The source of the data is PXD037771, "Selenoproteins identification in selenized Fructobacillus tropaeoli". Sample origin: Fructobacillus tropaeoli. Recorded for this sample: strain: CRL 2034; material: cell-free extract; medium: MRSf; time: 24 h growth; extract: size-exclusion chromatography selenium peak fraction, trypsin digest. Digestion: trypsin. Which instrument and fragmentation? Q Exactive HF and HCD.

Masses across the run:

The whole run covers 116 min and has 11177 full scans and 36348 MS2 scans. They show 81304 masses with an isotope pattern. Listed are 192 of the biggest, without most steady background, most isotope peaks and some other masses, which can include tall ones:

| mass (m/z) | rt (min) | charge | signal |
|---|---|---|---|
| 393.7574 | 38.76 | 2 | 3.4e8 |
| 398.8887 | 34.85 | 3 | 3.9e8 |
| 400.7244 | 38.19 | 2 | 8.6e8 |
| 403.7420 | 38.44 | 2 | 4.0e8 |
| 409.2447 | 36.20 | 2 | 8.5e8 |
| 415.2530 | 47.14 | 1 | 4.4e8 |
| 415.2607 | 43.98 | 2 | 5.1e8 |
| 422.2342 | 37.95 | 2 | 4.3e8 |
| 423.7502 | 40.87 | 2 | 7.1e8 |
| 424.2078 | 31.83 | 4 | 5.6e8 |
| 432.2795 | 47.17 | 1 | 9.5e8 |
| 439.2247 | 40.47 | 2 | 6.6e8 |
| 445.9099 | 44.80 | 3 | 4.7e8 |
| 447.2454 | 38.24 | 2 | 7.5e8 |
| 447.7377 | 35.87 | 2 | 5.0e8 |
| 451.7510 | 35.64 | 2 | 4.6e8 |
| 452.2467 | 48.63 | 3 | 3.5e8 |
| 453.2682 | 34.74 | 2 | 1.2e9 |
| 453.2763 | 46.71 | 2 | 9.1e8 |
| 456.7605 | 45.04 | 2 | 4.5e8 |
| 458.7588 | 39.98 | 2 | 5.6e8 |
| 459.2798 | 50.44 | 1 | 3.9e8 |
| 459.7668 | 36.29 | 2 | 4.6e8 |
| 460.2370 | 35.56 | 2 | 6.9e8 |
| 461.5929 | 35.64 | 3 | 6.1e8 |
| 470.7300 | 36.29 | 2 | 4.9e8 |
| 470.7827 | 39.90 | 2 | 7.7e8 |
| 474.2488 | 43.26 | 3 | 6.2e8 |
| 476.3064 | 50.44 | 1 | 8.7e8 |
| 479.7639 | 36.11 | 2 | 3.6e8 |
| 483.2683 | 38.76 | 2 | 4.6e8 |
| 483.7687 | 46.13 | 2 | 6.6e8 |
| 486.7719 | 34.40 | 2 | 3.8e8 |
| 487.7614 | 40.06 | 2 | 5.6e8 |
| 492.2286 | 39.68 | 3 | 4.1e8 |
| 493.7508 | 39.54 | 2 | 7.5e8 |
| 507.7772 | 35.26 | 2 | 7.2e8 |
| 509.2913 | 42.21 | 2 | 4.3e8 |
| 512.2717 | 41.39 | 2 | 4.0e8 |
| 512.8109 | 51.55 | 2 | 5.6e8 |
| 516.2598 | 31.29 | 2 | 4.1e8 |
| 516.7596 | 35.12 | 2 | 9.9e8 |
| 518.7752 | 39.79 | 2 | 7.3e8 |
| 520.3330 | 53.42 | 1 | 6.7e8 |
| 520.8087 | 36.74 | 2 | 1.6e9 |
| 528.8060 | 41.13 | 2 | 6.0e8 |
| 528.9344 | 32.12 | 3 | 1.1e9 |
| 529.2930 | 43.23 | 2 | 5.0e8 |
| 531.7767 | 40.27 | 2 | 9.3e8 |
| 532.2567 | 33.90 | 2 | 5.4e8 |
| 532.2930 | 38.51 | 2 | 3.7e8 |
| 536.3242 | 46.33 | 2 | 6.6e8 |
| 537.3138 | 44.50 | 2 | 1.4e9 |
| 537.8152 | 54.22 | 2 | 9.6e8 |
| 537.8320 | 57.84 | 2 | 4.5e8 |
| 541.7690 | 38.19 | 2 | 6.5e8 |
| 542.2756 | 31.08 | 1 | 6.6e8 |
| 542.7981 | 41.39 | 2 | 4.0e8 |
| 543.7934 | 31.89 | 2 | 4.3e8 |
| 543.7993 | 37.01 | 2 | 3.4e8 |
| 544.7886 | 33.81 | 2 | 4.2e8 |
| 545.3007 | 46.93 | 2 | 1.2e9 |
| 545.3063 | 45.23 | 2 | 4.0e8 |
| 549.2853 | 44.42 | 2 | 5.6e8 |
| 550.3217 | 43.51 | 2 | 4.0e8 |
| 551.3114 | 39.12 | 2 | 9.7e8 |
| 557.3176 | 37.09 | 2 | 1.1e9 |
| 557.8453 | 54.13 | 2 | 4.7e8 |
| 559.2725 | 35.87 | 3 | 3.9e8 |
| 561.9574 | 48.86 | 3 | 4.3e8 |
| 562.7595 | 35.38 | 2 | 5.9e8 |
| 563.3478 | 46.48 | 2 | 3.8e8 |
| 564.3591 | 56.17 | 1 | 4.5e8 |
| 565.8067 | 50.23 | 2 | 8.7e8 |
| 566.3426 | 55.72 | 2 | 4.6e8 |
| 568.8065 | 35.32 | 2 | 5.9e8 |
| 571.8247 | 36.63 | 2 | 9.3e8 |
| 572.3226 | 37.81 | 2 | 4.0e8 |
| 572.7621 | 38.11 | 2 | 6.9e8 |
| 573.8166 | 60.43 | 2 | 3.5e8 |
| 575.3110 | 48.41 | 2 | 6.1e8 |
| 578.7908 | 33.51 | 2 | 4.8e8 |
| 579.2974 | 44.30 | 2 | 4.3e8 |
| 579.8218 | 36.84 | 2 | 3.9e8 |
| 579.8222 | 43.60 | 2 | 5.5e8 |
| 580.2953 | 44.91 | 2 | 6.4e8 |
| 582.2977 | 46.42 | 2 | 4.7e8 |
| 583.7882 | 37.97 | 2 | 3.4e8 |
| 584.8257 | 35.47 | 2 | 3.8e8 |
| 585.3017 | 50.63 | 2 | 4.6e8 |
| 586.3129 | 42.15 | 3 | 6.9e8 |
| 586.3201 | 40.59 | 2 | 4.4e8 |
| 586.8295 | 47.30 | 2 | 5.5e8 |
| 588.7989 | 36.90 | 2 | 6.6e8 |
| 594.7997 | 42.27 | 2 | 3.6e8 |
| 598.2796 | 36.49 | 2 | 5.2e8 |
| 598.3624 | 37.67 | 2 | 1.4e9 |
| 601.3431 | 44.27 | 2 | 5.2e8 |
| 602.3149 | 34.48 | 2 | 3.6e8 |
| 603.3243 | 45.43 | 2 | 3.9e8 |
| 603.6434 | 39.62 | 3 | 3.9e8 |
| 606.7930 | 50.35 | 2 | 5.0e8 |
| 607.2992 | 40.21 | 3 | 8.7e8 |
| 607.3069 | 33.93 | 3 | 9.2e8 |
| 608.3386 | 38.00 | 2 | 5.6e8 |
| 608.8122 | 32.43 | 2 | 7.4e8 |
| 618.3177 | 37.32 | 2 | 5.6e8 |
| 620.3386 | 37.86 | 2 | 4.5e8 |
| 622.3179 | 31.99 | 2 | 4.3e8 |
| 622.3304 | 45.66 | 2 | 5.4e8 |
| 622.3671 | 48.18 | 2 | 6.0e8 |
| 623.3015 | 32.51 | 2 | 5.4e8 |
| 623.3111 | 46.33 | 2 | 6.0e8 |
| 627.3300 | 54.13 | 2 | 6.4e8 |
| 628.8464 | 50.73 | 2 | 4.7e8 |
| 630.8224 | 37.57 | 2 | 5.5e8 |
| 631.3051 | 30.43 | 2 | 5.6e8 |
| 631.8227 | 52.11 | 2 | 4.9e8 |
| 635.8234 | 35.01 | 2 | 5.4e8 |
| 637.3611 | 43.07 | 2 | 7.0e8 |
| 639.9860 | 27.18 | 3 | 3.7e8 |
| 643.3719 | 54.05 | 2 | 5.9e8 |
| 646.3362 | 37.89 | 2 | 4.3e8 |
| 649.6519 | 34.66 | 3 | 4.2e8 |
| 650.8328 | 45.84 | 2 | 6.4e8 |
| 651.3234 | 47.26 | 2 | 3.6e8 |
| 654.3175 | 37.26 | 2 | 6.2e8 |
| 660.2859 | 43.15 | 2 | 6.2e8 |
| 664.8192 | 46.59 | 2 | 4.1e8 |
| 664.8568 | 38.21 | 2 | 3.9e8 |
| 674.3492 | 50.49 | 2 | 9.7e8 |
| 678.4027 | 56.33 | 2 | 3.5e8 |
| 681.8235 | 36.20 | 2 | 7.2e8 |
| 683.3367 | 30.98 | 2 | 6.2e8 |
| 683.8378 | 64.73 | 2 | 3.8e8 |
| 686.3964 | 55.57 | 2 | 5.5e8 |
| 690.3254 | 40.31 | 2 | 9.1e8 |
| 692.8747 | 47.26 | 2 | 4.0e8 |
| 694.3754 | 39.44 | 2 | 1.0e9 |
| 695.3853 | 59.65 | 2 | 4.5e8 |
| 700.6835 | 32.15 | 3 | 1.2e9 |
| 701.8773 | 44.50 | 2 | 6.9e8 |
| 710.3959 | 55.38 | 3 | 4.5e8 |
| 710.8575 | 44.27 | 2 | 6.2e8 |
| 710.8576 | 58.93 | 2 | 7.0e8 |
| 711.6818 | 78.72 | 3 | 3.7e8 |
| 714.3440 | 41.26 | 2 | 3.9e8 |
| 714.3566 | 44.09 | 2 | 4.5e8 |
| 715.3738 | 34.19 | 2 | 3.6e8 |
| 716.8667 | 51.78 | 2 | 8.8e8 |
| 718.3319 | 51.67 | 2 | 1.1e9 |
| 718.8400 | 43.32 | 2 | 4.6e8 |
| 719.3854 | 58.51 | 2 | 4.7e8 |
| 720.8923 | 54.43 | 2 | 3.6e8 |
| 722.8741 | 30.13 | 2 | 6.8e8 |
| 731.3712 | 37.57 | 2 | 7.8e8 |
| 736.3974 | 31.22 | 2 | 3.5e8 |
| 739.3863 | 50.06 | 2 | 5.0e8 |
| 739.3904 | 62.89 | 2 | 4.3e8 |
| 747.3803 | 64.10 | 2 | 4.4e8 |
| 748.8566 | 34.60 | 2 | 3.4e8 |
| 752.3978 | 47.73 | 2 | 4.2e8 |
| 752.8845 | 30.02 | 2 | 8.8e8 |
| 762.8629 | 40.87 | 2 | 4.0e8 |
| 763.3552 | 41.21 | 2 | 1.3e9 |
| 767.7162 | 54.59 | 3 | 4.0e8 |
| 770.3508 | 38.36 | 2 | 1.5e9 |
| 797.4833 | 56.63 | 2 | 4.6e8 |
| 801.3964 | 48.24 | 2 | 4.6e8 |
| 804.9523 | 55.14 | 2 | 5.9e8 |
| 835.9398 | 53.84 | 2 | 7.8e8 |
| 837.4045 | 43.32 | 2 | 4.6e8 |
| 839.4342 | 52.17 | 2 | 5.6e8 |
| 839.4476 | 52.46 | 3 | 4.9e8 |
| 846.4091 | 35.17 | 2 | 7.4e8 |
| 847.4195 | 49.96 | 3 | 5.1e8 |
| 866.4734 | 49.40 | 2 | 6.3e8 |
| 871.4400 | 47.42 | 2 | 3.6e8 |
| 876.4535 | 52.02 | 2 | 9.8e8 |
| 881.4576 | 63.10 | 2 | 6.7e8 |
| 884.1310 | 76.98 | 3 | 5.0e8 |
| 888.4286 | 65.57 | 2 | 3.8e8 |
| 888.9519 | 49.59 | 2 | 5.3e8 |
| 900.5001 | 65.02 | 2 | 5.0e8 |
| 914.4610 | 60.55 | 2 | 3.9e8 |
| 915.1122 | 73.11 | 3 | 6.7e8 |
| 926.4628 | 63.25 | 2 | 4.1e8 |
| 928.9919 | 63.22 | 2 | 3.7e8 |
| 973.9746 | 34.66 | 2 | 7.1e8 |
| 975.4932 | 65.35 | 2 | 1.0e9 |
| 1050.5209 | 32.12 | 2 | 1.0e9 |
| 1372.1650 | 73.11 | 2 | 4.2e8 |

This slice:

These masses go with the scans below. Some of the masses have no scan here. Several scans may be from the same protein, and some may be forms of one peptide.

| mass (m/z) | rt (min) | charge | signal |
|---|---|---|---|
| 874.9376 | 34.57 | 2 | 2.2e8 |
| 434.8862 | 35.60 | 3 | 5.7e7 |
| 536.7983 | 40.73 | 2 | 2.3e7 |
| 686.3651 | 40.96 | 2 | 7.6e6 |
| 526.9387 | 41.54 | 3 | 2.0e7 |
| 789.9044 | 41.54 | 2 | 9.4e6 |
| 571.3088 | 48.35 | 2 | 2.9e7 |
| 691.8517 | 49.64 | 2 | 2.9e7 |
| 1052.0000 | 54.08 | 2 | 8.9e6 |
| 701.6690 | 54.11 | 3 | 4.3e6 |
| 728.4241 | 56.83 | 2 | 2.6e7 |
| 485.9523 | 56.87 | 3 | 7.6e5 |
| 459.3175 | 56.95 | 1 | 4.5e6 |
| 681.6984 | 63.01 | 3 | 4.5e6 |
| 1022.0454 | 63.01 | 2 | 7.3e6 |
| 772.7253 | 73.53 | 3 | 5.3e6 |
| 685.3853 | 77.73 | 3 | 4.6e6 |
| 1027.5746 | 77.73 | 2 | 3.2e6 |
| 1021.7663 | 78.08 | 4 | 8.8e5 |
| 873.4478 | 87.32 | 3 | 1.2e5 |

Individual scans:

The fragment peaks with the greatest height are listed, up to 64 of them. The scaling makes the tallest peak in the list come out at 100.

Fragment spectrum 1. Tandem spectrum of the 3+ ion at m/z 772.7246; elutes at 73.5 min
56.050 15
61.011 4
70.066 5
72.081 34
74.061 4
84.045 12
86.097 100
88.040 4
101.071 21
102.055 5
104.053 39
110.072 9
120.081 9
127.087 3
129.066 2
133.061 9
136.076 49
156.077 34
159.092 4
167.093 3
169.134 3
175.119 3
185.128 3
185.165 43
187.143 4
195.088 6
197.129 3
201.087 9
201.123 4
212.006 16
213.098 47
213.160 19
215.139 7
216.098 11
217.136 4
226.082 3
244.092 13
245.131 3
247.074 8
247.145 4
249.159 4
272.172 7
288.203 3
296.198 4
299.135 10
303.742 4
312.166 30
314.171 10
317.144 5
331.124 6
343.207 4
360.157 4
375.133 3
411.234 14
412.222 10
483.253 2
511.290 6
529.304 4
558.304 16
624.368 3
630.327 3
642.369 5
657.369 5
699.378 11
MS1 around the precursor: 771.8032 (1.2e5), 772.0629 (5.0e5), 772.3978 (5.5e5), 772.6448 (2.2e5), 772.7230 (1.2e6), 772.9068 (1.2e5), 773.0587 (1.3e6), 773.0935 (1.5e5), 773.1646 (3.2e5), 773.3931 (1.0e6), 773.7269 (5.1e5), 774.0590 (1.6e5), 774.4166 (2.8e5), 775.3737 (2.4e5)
Candidate peptides: {"VISQTIAELMDQSDQVFVVGH": 0.90}
Peak annotations: 86.097 immonium L/I, 213.098 y2, 185.165 a2, 104.053 immonium M, 72.081 immonium V, 156.077 y1, 312.166 y3, 101.071 immonium Q, 213.160 b2, 558.304 y5, 411.234 y4, 244.092 int(DQ), 84.045 immonium E-H2O, 216.098 int(SQ), 299.135 int(SQT-H2O), 314.171 int(IAE), 120.081 immonium F, 110.072 immonium H, 201.087 int(AE), 247.074 int(MD), 215.139 int(TI), 331.124 int(DQS), 511.290 b5-H2O, 195.088 y2-H2O, 317.144 int(SQT), 657.369 y6, 102.055 immonium E, 360.157 int(LMD), 217.136 int(LM-CO), 247.145 int(VF), 187.143 int(TI-CO), 74.061 immonium T, 88.040 immonium D, 201.123 int(IS), 624.368 b6-H2O, 197.129 int(TI-H2O), 245.131 int(LM), 375.133 int(MDQ), 185.128 int(IA)

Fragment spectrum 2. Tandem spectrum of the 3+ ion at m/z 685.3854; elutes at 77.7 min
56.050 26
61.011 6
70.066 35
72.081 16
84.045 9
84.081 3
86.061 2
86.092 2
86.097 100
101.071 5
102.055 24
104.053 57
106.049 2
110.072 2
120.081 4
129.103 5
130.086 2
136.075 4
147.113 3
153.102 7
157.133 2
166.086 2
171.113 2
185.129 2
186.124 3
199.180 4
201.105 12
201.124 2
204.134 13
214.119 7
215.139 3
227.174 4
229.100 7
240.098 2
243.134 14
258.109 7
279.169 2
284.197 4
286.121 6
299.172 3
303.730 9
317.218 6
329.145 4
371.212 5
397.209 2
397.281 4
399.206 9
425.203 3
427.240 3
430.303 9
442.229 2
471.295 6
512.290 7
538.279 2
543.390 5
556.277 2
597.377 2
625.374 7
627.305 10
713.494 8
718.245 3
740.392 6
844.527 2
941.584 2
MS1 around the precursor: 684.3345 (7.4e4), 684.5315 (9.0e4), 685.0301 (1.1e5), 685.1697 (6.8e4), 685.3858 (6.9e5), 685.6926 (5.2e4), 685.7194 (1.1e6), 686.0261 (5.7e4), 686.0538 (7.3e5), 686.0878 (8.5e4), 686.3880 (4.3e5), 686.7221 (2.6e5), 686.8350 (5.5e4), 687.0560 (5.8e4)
Candidate peptides: {"LGQQEAILEMPMGIILLGK": 0.99}
Peak annotations: 86.097 immonium L/I, 104.053 immonium M, 70.066 immonium P, 102.055 immonium E, 243.134 int(LE), 204.134 y2, 201.105 int(MP-CO), 627.305 b6, 84.045 immonium E-H2O, 430.303 y4, 399.206 int(PMGI), 713.494 y7, 229.100 int(MP), 258.109 int(QE), 153.102 b2-H2O, 512.290 int(PMGII), 625.374 int(PMGIIL), 317.218 y3, 740.392 b7, 286.121 int(PMG), 471.295 y9 2+, 543.390 y5, 129.103 y1-H2O, 101.071 immonium Q, 397.281 int(GIIL), 284.197 int(GII), 227.174 int(IL), 199.180 int(IL-CO), 329.145 int(QEA), 215.139 int(LE-CO), 147.113 y1, 186.124 y2-H2O, 84.081 immonium K-NH3, 299.172 b3, 844.527 y8, 556.277 b5, 442.229 int(QEAI), 941.584 y9, 171.113 b2, 240.098 int(QE-H2O), 157.133 int(AI-CO), 185.129 int(AI), 130.086 y1-NH3

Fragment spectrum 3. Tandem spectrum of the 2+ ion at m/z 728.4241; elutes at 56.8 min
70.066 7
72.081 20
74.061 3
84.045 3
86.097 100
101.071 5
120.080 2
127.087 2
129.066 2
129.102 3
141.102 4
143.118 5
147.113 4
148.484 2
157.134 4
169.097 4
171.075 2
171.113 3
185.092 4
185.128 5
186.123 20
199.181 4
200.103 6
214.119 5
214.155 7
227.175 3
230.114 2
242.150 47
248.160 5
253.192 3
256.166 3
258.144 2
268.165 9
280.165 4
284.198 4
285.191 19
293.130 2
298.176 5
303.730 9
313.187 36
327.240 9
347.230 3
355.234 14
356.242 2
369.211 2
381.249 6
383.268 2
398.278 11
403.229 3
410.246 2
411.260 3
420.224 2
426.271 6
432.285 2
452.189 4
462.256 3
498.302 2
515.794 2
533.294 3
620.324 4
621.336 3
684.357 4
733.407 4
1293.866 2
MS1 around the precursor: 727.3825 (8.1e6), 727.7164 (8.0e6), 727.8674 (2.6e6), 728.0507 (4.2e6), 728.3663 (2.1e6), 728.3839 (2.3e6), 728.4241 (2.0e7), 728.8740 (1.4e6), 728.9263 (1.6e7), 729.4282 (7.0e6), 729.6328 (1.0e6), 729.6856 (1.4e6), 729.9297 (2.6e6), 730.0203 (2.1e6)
Candidate peptides: {"AGIIAPSILSADVTK": 0.99}
Peak annotations: 86.097 immonium L/I, 242.150 b3, 72.081 immonium V, 355.234 b4, 398.278 a5, 327.240 a4, 70.066 immonium P, 214.155 a3, 426.271 b5, 143.118 int(GI-CO), 248.160 y2, 101.071 a2, 185.128 int(IA), 298.176 int(PSI), 733.407 y7, 185.092 int(PS), 620.324 y6, 169.097 int(AP), 199.181 int(II-CO), 141.102 int(AP-CO), 284.198 int(GII), 147.113 y1, 280.165 int(PSI-H2O), 157.134 int(IA-CO), 411.260 int(PSIL), 74.061 immonium T, 129.102 y1-H2O, 462.256 y4, 533.294 y5, 227.175 int(II), 347.230 y3, 171.113 int(GI), 515.794 y10 2+, 129.066 b2, 369.211 int(IAPS)

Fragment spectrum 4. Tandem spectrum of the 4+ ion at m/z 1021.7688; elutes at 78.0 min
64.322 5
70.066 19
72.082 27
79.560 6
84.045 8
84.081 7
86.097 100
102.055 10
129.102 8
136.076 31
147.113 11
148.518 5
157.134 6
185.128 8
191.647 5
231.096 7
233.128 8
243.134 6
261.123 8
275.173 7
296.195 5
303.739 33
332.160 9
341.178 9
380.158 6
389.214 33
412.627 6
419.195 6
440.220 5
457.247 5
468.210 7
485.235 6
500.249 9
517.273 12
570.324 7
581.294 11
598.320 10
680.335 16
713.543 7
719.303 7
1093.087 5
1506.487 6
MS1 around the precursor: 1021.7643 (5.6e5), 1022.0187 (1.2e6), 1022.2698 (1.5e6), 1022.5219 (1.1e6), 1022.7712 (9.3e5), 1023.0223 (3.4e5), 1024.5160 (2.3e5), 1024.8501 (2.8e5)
Candidate peptides: {"LAENGLPDKPMLTYIEPYASSTSELVTELLQYQNQK": 0.60, "none of these": 0.40}
Peak annotations: 86.097 immonium L/I, 389.214 y3, 136.076 immonium Y, 72.082 immonium V, 70.066 immonium P, 680.335 y5, 517.273 y4, 581.294 b6-NH3, 147.113 y1, 598.320 b6, 102.055 immonium E, 332.160 y5-NH3 2+, 500.249 y4-NH3, 233.128 int(PY-CO), 261.123 int(PY), 185.128 b2, 84.045 immonium E-H2O, 129.102 y1-H2O, 275.173 y2, 570.324 a6, 231.096 int(TE), 84.081 immonium K-NH3, 468.210 b5-NH3, 157.134 a2, 243.134 int(IE), 485.235 b5, 419.195 int(PYAS)

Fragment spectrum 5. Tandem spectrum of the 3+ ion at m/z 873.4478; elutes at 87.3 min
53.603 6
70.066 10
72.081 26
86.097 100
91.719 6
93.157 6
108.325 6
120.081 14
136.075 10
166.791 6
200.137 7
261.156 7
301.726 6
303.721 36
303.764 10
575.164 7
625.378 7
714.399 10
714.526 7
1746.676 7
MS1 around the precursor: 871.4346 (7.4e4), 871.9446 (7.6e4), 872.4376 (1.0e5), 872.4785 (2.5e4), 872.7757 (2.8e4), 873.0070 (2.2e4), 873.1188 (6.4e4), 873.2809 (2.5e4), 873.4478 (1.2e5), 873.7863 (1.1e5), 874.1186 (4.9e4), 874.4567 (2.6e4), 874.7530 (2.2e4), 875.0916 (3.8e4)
Candidate peptides: no reliable match

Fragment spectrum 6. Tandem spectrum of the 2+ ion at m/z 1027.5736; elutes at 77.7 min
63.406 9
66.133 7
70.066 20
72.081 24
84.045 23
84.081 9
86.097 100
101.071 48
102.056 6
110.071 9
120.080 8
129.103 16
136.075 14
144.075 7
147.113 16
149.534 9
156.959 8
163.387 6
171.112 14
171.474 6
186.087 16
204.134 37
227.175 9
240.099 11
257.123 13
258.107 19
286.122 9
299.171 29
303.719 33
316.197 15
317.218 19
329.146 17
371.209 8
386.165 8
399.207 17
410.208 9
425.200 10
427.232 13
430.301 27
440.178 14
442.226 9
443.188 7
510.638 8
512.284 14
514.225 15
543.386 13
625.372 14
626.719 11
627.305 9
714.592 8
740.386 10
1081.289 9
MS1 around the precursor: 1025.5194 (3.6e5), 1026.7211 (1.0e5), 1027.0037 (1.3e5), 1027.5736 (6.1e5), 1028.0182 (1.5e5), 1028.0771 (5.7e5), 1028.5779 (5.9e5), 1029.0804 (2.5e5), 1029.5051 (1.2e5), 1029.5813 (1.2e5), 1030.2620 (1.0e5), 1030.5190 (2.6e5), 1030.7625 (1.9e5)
The same neutral mass as scan 2, at another charge and at about the same time. The peaks in common include that scan's b3, b6, b7, y1, y2, y3, y4 and y5.
Candidate peptides: {"LGQQEAILEMPMGIILLGK": 0.99}
Peak annotations: 86.097 immonium L/I, 101.071 immonium Q, 204.134 y2, 299.171 b3, 430.301 y4, 84.045 immonium E-H2O, 70.066 immonium P, 317.218 y3, 329.146 int(QEA), 399.207 int(PMGI), 129.103 y1-H2O, 147.113 y1, 625.372 int(PMGIIL), 171.112 b2, 427.232 b4, 543.386 y5, 740.386 b7, 442.226 int(QEAI), 627.305 b6, 286.122 int(PMG), 84.081 immonium K-NH3, 410.208 b4-NH3, 386.165 int(QQE), 443.188 int(GQQE), 102.056 immonium E

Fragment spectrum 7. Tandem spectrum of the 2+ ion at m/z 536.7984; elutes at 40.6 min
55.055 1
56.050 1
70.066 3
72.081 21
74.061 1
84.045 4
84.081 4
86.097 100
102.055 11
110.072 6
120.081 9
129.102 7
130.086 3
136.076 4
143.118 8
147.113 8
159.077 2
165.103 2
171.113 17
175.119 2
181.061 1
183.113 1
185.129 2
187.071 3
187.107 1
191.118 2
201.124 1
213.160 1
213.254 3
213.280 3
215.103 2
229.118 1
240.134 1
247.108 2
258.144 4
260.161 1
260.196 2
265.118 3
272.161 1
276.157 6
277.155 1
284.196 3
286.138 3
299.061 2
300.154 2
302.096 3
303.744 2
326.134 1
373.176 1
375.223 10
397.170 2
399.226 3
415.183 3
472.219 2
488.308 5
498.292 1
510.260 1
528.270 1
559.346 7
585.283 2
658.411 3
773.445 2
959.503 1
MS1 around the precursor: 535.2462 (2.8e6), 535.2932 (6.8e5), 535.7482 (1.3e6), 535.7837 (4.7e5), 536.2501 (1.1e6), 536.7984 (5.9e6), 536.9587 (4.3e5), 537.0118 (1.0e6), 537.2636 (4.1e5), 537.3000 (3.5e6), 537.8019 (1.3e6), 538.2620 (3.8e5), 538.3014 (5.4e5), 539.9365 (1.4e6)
Candidate peptides: {"LGEDVALVEK": 0.99}
Peak annotations: 86.097 immonium L/I, 72.081 immonium V, 171.113 b2, 102.055 immonium E, 375.223 y3, 147.113 y1, 143.118 a2, 559.346 y5, 129.102 y1-H2O, 276.157 y2, 488.308 y4, 84.045 immonium E-H2O, 258.144 y2-H2O, 84.081 immonium K-NH3, 187.071 int(GE), 399.226 int(DVAL), 286.138 int(DVA), 658.411 y6, 415.183 b4, 302.096 int(GED), 284.196 int(VAL), 130.086 y1-NH3, 397.170 b4-H2O, 585.283 b6, 300.154 b3, 773.445 y7, 185.129 int(AL), 159.077 int(GE-CO), 215.103 int(DV), 213.160 int(LV), 959.503 y9, 201.124 int(VE-CO), 229.118 int(VE), 187.107 int(DV-CO), 272.161 a3

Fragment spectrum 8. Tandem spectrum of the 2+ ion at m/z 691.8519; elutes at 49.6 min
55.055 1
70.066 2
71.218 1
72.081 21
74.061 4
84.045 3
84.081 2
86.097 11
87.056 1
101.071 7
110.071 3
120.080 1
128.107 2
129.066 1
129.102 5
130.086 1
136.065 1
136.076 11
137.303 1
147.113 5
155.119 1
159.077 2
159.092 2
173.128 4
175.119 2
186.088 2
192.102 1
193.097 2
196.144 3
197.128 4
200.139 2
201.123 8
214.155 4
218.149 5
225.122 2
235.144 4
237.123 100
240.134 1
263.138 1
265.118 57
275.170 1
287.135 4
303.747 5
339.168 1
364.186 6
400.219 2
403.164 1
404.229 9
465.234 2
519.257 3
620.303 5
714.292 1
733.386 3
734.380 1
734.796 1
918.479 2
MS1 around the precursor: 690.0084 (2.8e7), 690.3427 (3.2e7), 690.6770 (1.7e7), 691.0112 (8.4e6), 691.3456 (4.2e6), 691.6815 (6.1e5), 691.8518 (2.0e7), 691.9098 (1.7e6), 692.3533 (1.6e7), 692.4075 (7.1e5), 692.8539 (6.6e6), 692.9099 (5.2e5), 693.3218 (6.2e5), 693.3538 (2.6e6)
Candidate peptides: {"TYVTGQLTDWAK": 0.99}
Peak annotations: 237.123 a2, 265.118 b2, 72.081 immonium V, 86.097 immonium L/I, 136.076 immonium Y, 404.229 y3, 201.123 y2-NH3, 101.071 immonium Q, 364.186 b3, 620.303 y5, 218.149 y2, 129.102 y1-H2O, 147.113 y1, 74.061 a1, 287.135 int(TGQ), 235.144 int(YV-CO), 519.257 y4, 733.386 y6, 84.045 immonium Q-NH3, 200.139 y2-H2O, 159.092 immonium W, 465.234 b4, 84.081 immonium K-NH3, 186.088 int(GQ), 400.219 int(TGQL), 159.077 int(TG), 263.138 int(YV), 130.086 y1-NH3, 403.164 int(TDW)

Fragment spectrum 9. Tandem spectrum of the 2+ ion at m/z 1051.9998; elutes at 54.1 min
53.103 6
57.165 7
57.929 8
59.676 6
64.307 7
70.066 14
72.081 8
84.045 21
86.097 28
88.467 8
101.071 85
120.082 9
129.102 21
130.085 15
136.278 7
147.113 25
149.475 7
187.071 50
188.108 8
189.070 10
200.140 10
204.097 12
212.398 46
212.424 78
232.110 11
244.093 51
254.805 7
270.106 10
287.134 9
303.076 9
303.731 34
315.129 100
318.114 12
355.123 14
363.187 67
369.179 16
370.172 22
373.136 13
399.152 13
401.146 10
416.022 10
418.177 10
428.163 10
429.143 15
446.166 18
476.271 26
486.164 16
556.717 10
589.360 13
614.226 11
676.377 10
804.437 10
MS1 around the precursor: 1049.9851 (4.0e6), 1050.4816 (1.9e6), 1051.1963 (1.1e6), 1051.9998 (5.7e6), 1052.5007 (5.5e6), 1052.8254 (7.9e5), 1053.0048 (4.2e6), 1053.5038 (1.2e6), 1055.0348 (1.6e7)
Candidate peptides: {"ADQMGEGEPGVDLGASIISEK": 0.90}
Peak annotations: 315.129 b3, 101.071 immonium Q, 363.187 y3, 244.093 int(DQ), 187.071 b2, 86.097 immonium L/I, 476.271 y4, 147.113 y1, 84.045 immonium E-H2O, 129.102 y1-H2O, 446.166 b4, 486.164 b5-NH3, 369.179 int(PGVD), 130.085 y1-NH3, 429.143 b4-NH3, 70.066 immonium P, 589.360 y5, 373.136 int(GEGE), 318.114 int(MGE), 614.226 b6-H2O, 428.163 b4-H2O, 676.377 y6, 804.437 y8, 418.177 a4, 189.070 int(MG), 287.134 a3, 72.081 immonium V

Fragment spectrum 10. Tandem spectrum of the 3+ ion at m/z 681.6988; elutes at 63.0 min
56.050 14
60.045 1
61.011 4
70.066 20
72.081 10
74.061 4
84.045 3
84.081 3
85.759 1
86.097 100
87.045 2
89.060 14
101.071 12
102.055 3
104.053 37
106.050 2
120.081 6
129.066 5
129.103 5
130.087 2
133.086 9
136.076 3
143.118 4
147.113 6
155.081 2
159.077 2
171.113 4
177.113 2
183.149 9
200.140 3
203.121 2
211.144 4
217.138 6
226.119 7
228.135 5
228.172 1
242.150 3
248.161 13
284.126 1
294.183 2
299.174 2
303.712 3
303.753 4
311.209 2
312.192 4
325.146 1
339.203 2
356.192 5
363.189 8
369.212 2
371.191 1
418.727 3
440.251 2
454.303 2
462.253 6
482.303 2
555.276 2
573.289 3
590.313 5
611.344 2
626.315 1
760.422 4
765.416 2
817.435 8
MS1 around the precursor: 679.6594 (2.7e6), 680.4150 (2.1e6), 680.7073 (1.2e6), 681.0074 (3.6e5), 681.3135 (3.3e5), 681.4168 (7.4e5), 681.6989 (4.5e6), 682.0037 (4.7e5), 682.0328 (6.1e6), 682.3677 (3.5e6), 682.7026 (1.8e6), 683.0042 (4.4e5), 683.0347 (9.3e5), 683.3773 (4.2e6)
Candidate peptides: {"GAPITGLEATAMLGGIQVDTK": 0.99}
Peak annotations: 86.097 immonium L/I, 104.053 immonium M, 70.066 immonium P, 248.161 y2, 101.071 a2, 72.081 immonium V, 183.149 int(PI-CO), 817.435 y8, 363.189 y3, 226.119 b3, 147.113 y1, 462.253 y4, 228.135 int(QV), 129.066 b2, 129.103 y1-H2O, 356.192 int(GGIQ), 590.313 y5, 74.061 y1 2+, 171.113 int(GL), 211.144 int(PI), 760.422 y7, 312.192 int(PIT), 143.118 int(GL-CO), 84.045 immonium E-H2O, 242.150 int(IQ), 84.081 immonium K-NH3, 200.140 int(QV-CO), 573.289 y5-NH3, 102.055 immonium E, 611.344 int(PITGLE), 311.209 a4, 369.212 int(PITG), 339.203 b4, 299.174 int(GIQ), 159.077 int(TG), 440.251 b5, 294.183 int(PIT-H2O), 130.087 y1-NH3, 371.191 int(GLEA)

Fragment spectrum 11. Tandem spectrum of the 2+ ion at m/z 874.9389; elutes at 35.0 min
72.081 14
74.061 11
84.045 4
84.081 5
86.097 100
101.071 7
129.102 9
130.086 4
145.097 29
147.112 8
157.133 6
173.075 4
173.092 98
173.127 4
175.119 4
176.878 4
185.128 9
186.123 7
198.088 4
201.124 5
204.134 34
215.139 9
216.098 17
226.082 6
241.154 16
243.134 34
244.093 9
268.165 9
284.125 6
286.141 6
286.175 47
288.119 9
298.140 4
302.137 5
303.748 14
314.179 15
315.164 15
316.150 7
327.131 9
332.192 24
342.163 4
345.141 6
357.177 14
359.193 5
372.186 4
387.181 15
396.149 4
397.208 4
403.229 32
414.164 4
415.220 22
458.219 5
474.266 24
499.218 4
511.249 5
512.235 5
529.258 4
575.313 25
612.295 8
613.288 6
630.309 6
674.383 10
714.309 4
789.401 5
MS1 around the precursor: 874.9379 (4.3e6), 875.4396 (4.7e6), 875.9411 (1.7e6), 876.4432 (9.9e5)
Candidate peptides: not identified

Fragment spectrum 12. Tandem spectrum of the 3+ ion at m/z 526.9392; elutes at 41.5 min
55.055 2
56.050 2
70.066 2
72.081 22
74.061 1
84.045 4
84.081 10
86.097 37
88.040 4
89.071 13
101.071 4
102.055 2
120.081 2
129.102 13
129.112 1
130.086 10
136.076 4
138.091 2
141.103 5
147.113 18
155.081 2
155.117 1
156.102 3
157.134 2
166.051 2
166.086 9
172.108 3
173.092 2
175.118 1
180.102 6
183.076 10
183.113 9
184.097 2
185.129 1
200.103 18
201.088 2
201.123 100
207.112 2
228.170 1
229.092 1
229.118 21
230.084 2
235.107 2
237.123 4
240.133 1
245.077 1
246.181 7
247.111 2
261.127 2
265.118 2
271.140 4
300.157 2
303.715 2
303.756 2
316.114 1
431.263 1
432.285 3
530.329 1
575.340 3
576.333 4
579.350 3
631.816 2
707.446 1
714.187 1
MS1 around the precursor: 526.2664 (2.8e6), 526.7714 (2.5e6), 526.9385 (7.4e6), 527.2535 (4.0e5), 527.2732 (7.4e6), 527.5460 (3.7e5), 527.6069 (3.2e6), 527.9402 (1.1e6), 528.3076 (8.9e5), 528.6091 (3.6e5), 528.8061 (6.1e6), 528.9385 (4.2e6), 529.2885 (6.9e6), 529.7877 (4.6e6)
Candidate peptides: {"DLAQAEDEKFSVVK": 0.99}
Peak annotations: 201.123 a2, 86.097 immonium L/I, 72.081 immonium V, 229.118 b2, 147.113 y1, 200.103 int(AQ), 129.102 y1-H2O, 84.081 immonium K-NH3, 183.076 int(AE-H2O), 130.086 y1-NH3, 246.181 y2, 88.040 a1, 271.140 int(AQA), 101.071 immonium Q, 84.045 immonium E-H2O, 172.108 int(AQ-CO), 579.350 y5, 432.285 y4, 157.134 int(LA-CO), 120.081 immonium F, 201.088 int(AE), 235.107 int(FS), 102.055 immonium E, 300.157 b3, 173.092 int(AE-CO), 207.112 int(FS-CO), 631.816 y11-NH3 2+, 185.129 int(LA), 316.114 int(AED), 245.077 int(ED), 74.061 y1 2+, 228.170 y2-H2O, 707.446 y6

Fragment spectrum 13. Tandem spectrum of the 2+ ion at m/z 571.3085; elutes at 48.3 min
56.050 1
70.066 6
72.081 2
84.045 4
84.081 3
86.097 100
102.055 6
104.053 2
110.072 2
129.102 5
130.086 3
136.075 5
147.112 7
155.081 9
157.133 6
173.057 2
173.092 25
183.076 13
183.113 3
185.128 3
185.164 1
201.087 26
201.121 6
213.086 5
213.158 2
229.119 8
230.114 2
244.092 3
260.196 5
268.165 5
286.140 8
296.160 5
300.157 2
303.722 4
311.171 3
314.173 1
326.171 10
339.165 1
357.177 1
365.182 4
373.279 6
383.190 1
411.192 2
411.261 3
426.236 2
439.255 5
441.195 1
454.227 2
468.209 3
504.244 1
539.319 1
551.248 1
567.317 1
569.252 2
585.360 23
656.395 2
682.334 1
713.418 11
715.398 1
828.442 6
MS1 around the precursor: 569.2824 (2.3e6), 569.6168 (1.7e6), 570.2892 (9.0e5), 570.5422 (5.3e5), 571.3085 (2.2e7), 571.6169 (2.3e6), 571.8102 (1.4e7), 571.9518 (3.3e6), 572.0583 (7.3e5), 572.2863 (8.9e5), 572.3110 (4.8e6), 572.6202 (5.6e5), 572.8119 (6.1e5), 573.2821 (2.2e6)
Candidate peptides: {"EALDGAPDLLK": 0.99}
Peak annotations: 86.097 immonium L/I, 201.087 b2, 173.092 a2, 585.360 y5, 183.076 b2-H2O, 713.418 y7, 326.171 int(PDL), 229.119 int(LD), 286.140 int(LDG), 147.112 y1, 157.133 int(AL-CO), 102.055 a1, 373.279 y3, 201.121 int(LD-CO), 828.442 y8, 70.066 immonium P, 213.086 int(PD), 260.196 y2, 129.102 y1-H2O, 296.160 b3-H2O, 439.255 int(PDLL), 84.045 immonium E-H2O, 130.086 y1-NH3, 468.209 b5-H2O, 244.092 int(DGA), 84.081 immonium K-NH3, 185.128 int(AL), 300.157 int(ALD), 173.057 int(DG), 656.395 y6, 314.173 b3, 357.177 int(ALDG)

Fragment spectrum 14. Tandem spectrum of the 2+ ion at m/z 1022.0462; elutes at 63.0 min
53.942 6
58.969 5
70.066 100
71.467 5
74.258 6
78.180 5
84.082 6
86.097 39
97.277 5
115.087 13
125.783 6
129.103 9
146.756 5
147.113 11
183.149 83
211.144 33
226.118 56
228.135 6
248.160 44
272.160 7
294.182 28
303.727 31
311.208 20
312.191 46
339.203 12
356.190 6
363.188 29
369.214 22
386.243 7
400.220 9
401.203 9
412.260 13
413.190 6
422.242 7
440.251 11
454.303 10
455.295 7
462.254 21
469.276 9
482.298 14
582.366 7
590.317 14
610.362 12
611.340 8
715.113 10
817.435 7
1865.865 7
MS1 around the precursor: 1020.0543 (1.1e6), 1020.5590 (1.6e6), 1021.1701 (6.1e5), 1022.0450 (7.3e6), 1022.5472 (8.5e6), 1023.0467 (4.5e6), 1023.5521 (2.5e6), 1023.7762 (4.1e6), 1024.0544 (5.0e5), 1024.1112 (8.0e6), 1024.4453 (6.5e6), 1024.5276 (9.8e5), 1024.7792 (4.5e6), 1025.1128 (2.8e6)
The same neutral mass as scan 10, at another charge and at about the same time. Recurring here: that scan's b4, b5, y1, y2, y3, y4, y5 and y8.
Candidate peptides: {"GAPITGLEATAMLGGIQVDTK": 0.99}
Peak annotations: 70.066 immonium P, 183.149 int(PI-CO), 226.118 b3, 312.191 int(PIT), 248.160 y2, 86.097 immonium L/I, 211.144 int(PI), 363.188 y3, 294.182 int(PIT-H2O), 369.214 int(PITG), 462.254 y4, 311.208 a4, 482.298 int(PITGL), 590.317 y5, 339.203 b4, 610.362 b7, 147.113 y1, 440.251 b5, 401.203 int(TGLE), 129.103 y1-H2O, 611.340 int(PITGLE), 272.160 int(ITG), 817.435 y8, 422.242 b5-H2O, 84.082 immonium K-NH3, 356.190 int(GGIQ), 228.135 int(QV)

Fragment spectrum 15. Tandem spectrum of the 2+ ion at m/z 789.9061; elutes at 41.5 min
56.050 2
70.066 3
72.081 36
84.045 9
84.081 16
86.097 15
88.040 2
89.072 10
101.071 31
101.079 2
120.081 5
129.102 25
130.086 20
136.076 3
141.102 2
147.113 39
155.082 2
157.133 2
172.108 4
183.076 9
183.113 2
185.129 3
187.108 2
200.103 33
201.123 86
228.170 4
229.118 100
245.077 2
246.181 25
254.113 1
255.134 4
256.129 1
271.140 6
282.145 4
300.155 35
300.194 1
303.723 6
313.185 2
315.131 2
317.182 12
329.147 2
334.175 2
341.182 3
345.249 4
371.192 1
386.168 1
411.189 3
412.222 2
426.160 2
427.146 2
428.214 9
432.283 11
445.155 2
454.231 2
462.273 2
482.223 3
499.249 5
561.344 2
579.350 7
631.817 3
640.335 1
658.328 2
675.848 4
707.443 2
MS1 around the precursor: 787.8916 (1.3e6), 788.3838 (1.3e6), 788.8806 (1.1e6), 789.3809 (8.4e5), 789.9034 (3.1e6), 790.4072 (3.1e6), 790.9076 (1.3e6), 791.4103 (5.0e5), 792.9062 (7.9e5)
The same neutral mass as scan 12, at another charge and at about the same time. The peaks in common include that scan's b2, b3, y1, y2, y4, y5 and y6.
Candidate peptides: {"DLAQAEDEKFSVVK": 0.99}
Peak annotations: 229.118 b2, 201.123 a2, 147.113 y1, 72.081 immonium V, 300.155 b3, 200.103 int(AQ), 101.071 immonium Q, 246.181 y2, 129.102 y1-H2O, 130.086 y1-NH3, 84.081 immonium K-NH3, 86.097 immonium L/I, 432.283 y4, 84.045 immonium E-H2O, 428.214 b4, 579.350 y5, 271.140 int(AQA), 120.081 immonium F, 499.249 b5, 228.170 y2-H2O, 675.848 y12 2+, 172.108 int(AQ-CO), 282.145 b3-H2O, 345.249 y3, 631.817 y11-NH3 2+, 482.223 b5-NH3, 411.189 b4-NH3, 185.129 int(LA), 329.147 int(QAE), 313.185 int(LAQ), 707.443 y6, 334.175 int(FSV), 187.108 int(SV), 445.155 int(AEDE), 88.040 a1, 245.077 int(ED), 462.273 int(KFSV), 561.344 y5-H2O, 157.133 int(LA-CO), 640.335 y11 2+

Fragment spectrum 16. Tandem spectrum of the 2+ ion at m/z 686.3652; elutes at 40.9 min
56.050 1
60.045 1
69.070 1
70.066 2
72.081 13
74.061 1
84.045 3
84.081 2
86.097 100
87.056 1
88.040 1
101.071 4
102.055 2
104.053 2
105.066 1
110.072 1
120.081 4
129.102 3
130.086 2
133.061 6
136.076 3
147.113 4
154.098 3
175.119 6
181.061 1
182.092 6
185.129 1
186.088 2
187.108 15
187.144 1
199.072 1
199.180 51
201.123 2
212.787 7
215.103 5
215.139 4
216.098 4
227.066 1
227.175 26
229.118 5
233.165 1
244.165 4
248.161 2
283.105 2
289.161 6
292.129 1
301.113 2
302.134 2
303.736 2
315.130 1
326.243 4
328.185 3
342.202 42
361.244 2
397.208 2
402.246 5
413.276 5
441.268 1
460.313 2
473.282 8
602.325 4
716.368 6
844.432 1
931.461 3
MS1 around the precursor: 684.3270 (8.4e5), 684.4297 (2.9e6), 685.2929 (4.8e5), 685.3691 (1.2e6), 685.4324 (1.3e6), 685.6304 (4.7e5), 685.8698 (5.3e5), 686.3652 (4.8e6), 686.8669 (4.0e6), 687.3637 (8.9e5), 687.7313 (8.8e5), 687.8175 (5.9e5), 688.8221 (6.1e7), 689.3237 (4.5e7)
Candidate peptides: {"LLDVSQNEALNR": 0.99}
Peak annotations: 86.097 immonium L/I, 199.180 a2, 342.202 b3, 227.175 b2, 187.108 int(VS), 72.081 immonium V, 473.282 y4, 289.161 y2, 175.119 y1, 716.368 y6, 413.276 a4, 402.246 y3, 215.103 int(DV), 229.118 int(LD), 101.071 immonium Q, 216.098 int(SQ), 602.325 y5, 328.185 int(LDV), 931.461 y8, 84.045 immonium E-H2O, 302.134 int(DVS), 102.055 immonium E, 201.123 int(LD-CO), 441.268 b4, 844.432 y7, 60.045 immonium S, 87.056 immonium N, 185.129 int(AL), 88.040 immonium D, 315.130 int(NEA)

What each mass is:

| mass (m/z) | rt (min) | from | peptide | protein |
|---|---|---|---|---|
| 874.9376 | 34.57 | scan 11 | unknown | - |
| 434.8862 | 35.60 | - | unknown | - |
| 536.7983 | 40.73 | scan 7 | LGEDVALVEK | rpe |
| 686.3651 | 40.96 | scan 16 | LLDVSQNEALNR | Cyclic-di-AMP phosphodiesterase (A0A3F3H2Z5) |
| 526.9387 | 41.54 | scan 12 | DLAQAEDEKFSVVK | Cyclic-di-AMP phosphodiesterase (A0A3F3H2Z5) |
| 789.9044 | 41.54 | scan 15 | DLAQAEDEKFSVVK | Cyclic-di-AMP phosphodiesterase (A0A3F3H2Z5) |
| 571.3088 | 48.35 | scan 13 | EALDGAPDLLK | Cyclic-di-AMP phosphodiesterase (A0A3F3H2Z5) |
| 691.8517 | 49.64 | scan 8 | TYVTGQLTDWAK | Cyclic-di-AMP phosphodiesterase (A0A3F3H2Z5) |
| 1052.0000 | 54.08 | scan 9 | ADQMGEGEPGVDLGASIISEK | Cyclic-di-AMP phosphodiesterase (A0A3F3H2Z5) |
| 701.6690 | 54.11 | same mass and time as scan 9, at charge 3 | ADQMGEGEPGVDLGASIISEK | Cyclic-di-AMP phosphodiesterase (A0A3F3H2Z5) |
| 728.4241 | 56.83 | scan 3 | AGIIAPSILSADVTK | rpe |
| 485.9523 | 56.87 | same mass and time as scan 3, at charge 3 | AGIIAPSILSADVTK | rpe |
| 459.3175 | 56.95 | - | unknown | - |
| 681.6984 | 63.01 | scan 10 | GAPITGLEATAMLGGIQVDTK | Cyclic-di-AMP phosphodiesterase (A0A3F3H2Z5) |
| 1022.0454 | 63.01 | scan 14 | GAPITGLEATAMLGGIQVDTK | Cyclic-di-AMP phosphodiesterase (A0A3F3H2Z5) |
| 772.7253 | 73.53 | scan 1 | VISQTIAELMDQSDQVFVVGH | Cyclic-di-AMP phosphodiesterase (A0A3F3H2Z5) |
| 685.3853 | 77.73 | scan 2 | LGQQEAILEMPMGIILLGK | Cyclic-di-AMP phosphodiesterase (A0A3F3H2Z5) |
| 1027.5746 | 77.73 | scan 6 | LGQQEAILEMPMGIILLGK | Cyclic-di-AMP phosphodiesterase (A0A3F3H2Z5) |
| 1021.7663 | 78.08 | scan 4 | LAENGLPDKPMLTYIEPYASSTSELVTELLQYQNQK (uncertain) | Cyclic-di-AMP phosphodiesterase (A0A3F3H2Z5), if the peptide is right |
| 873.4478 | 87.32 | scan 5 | unknown | - |

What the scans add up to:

- Scans 1, 2, 6, 8, 9, 10, 12, 13, 14, 15 and 16: 8 peptides of Cyclic-di-AMP phosphodiesterase (FTRO_0080370, A0A3F3H2Z5). These scans cover residues 83-101, 168-179, 213-224, 246-259, 336-356, 403-423, 443-453 and 503-523 of its 677 residues. Scan 4 may belong here too.
- Scans 3 and 7: 2 peptides of Ribulose-phosphate 3-epimerase (rpe, A0ABN9YM88). These scans cover residues 2-26 of its 218 residues.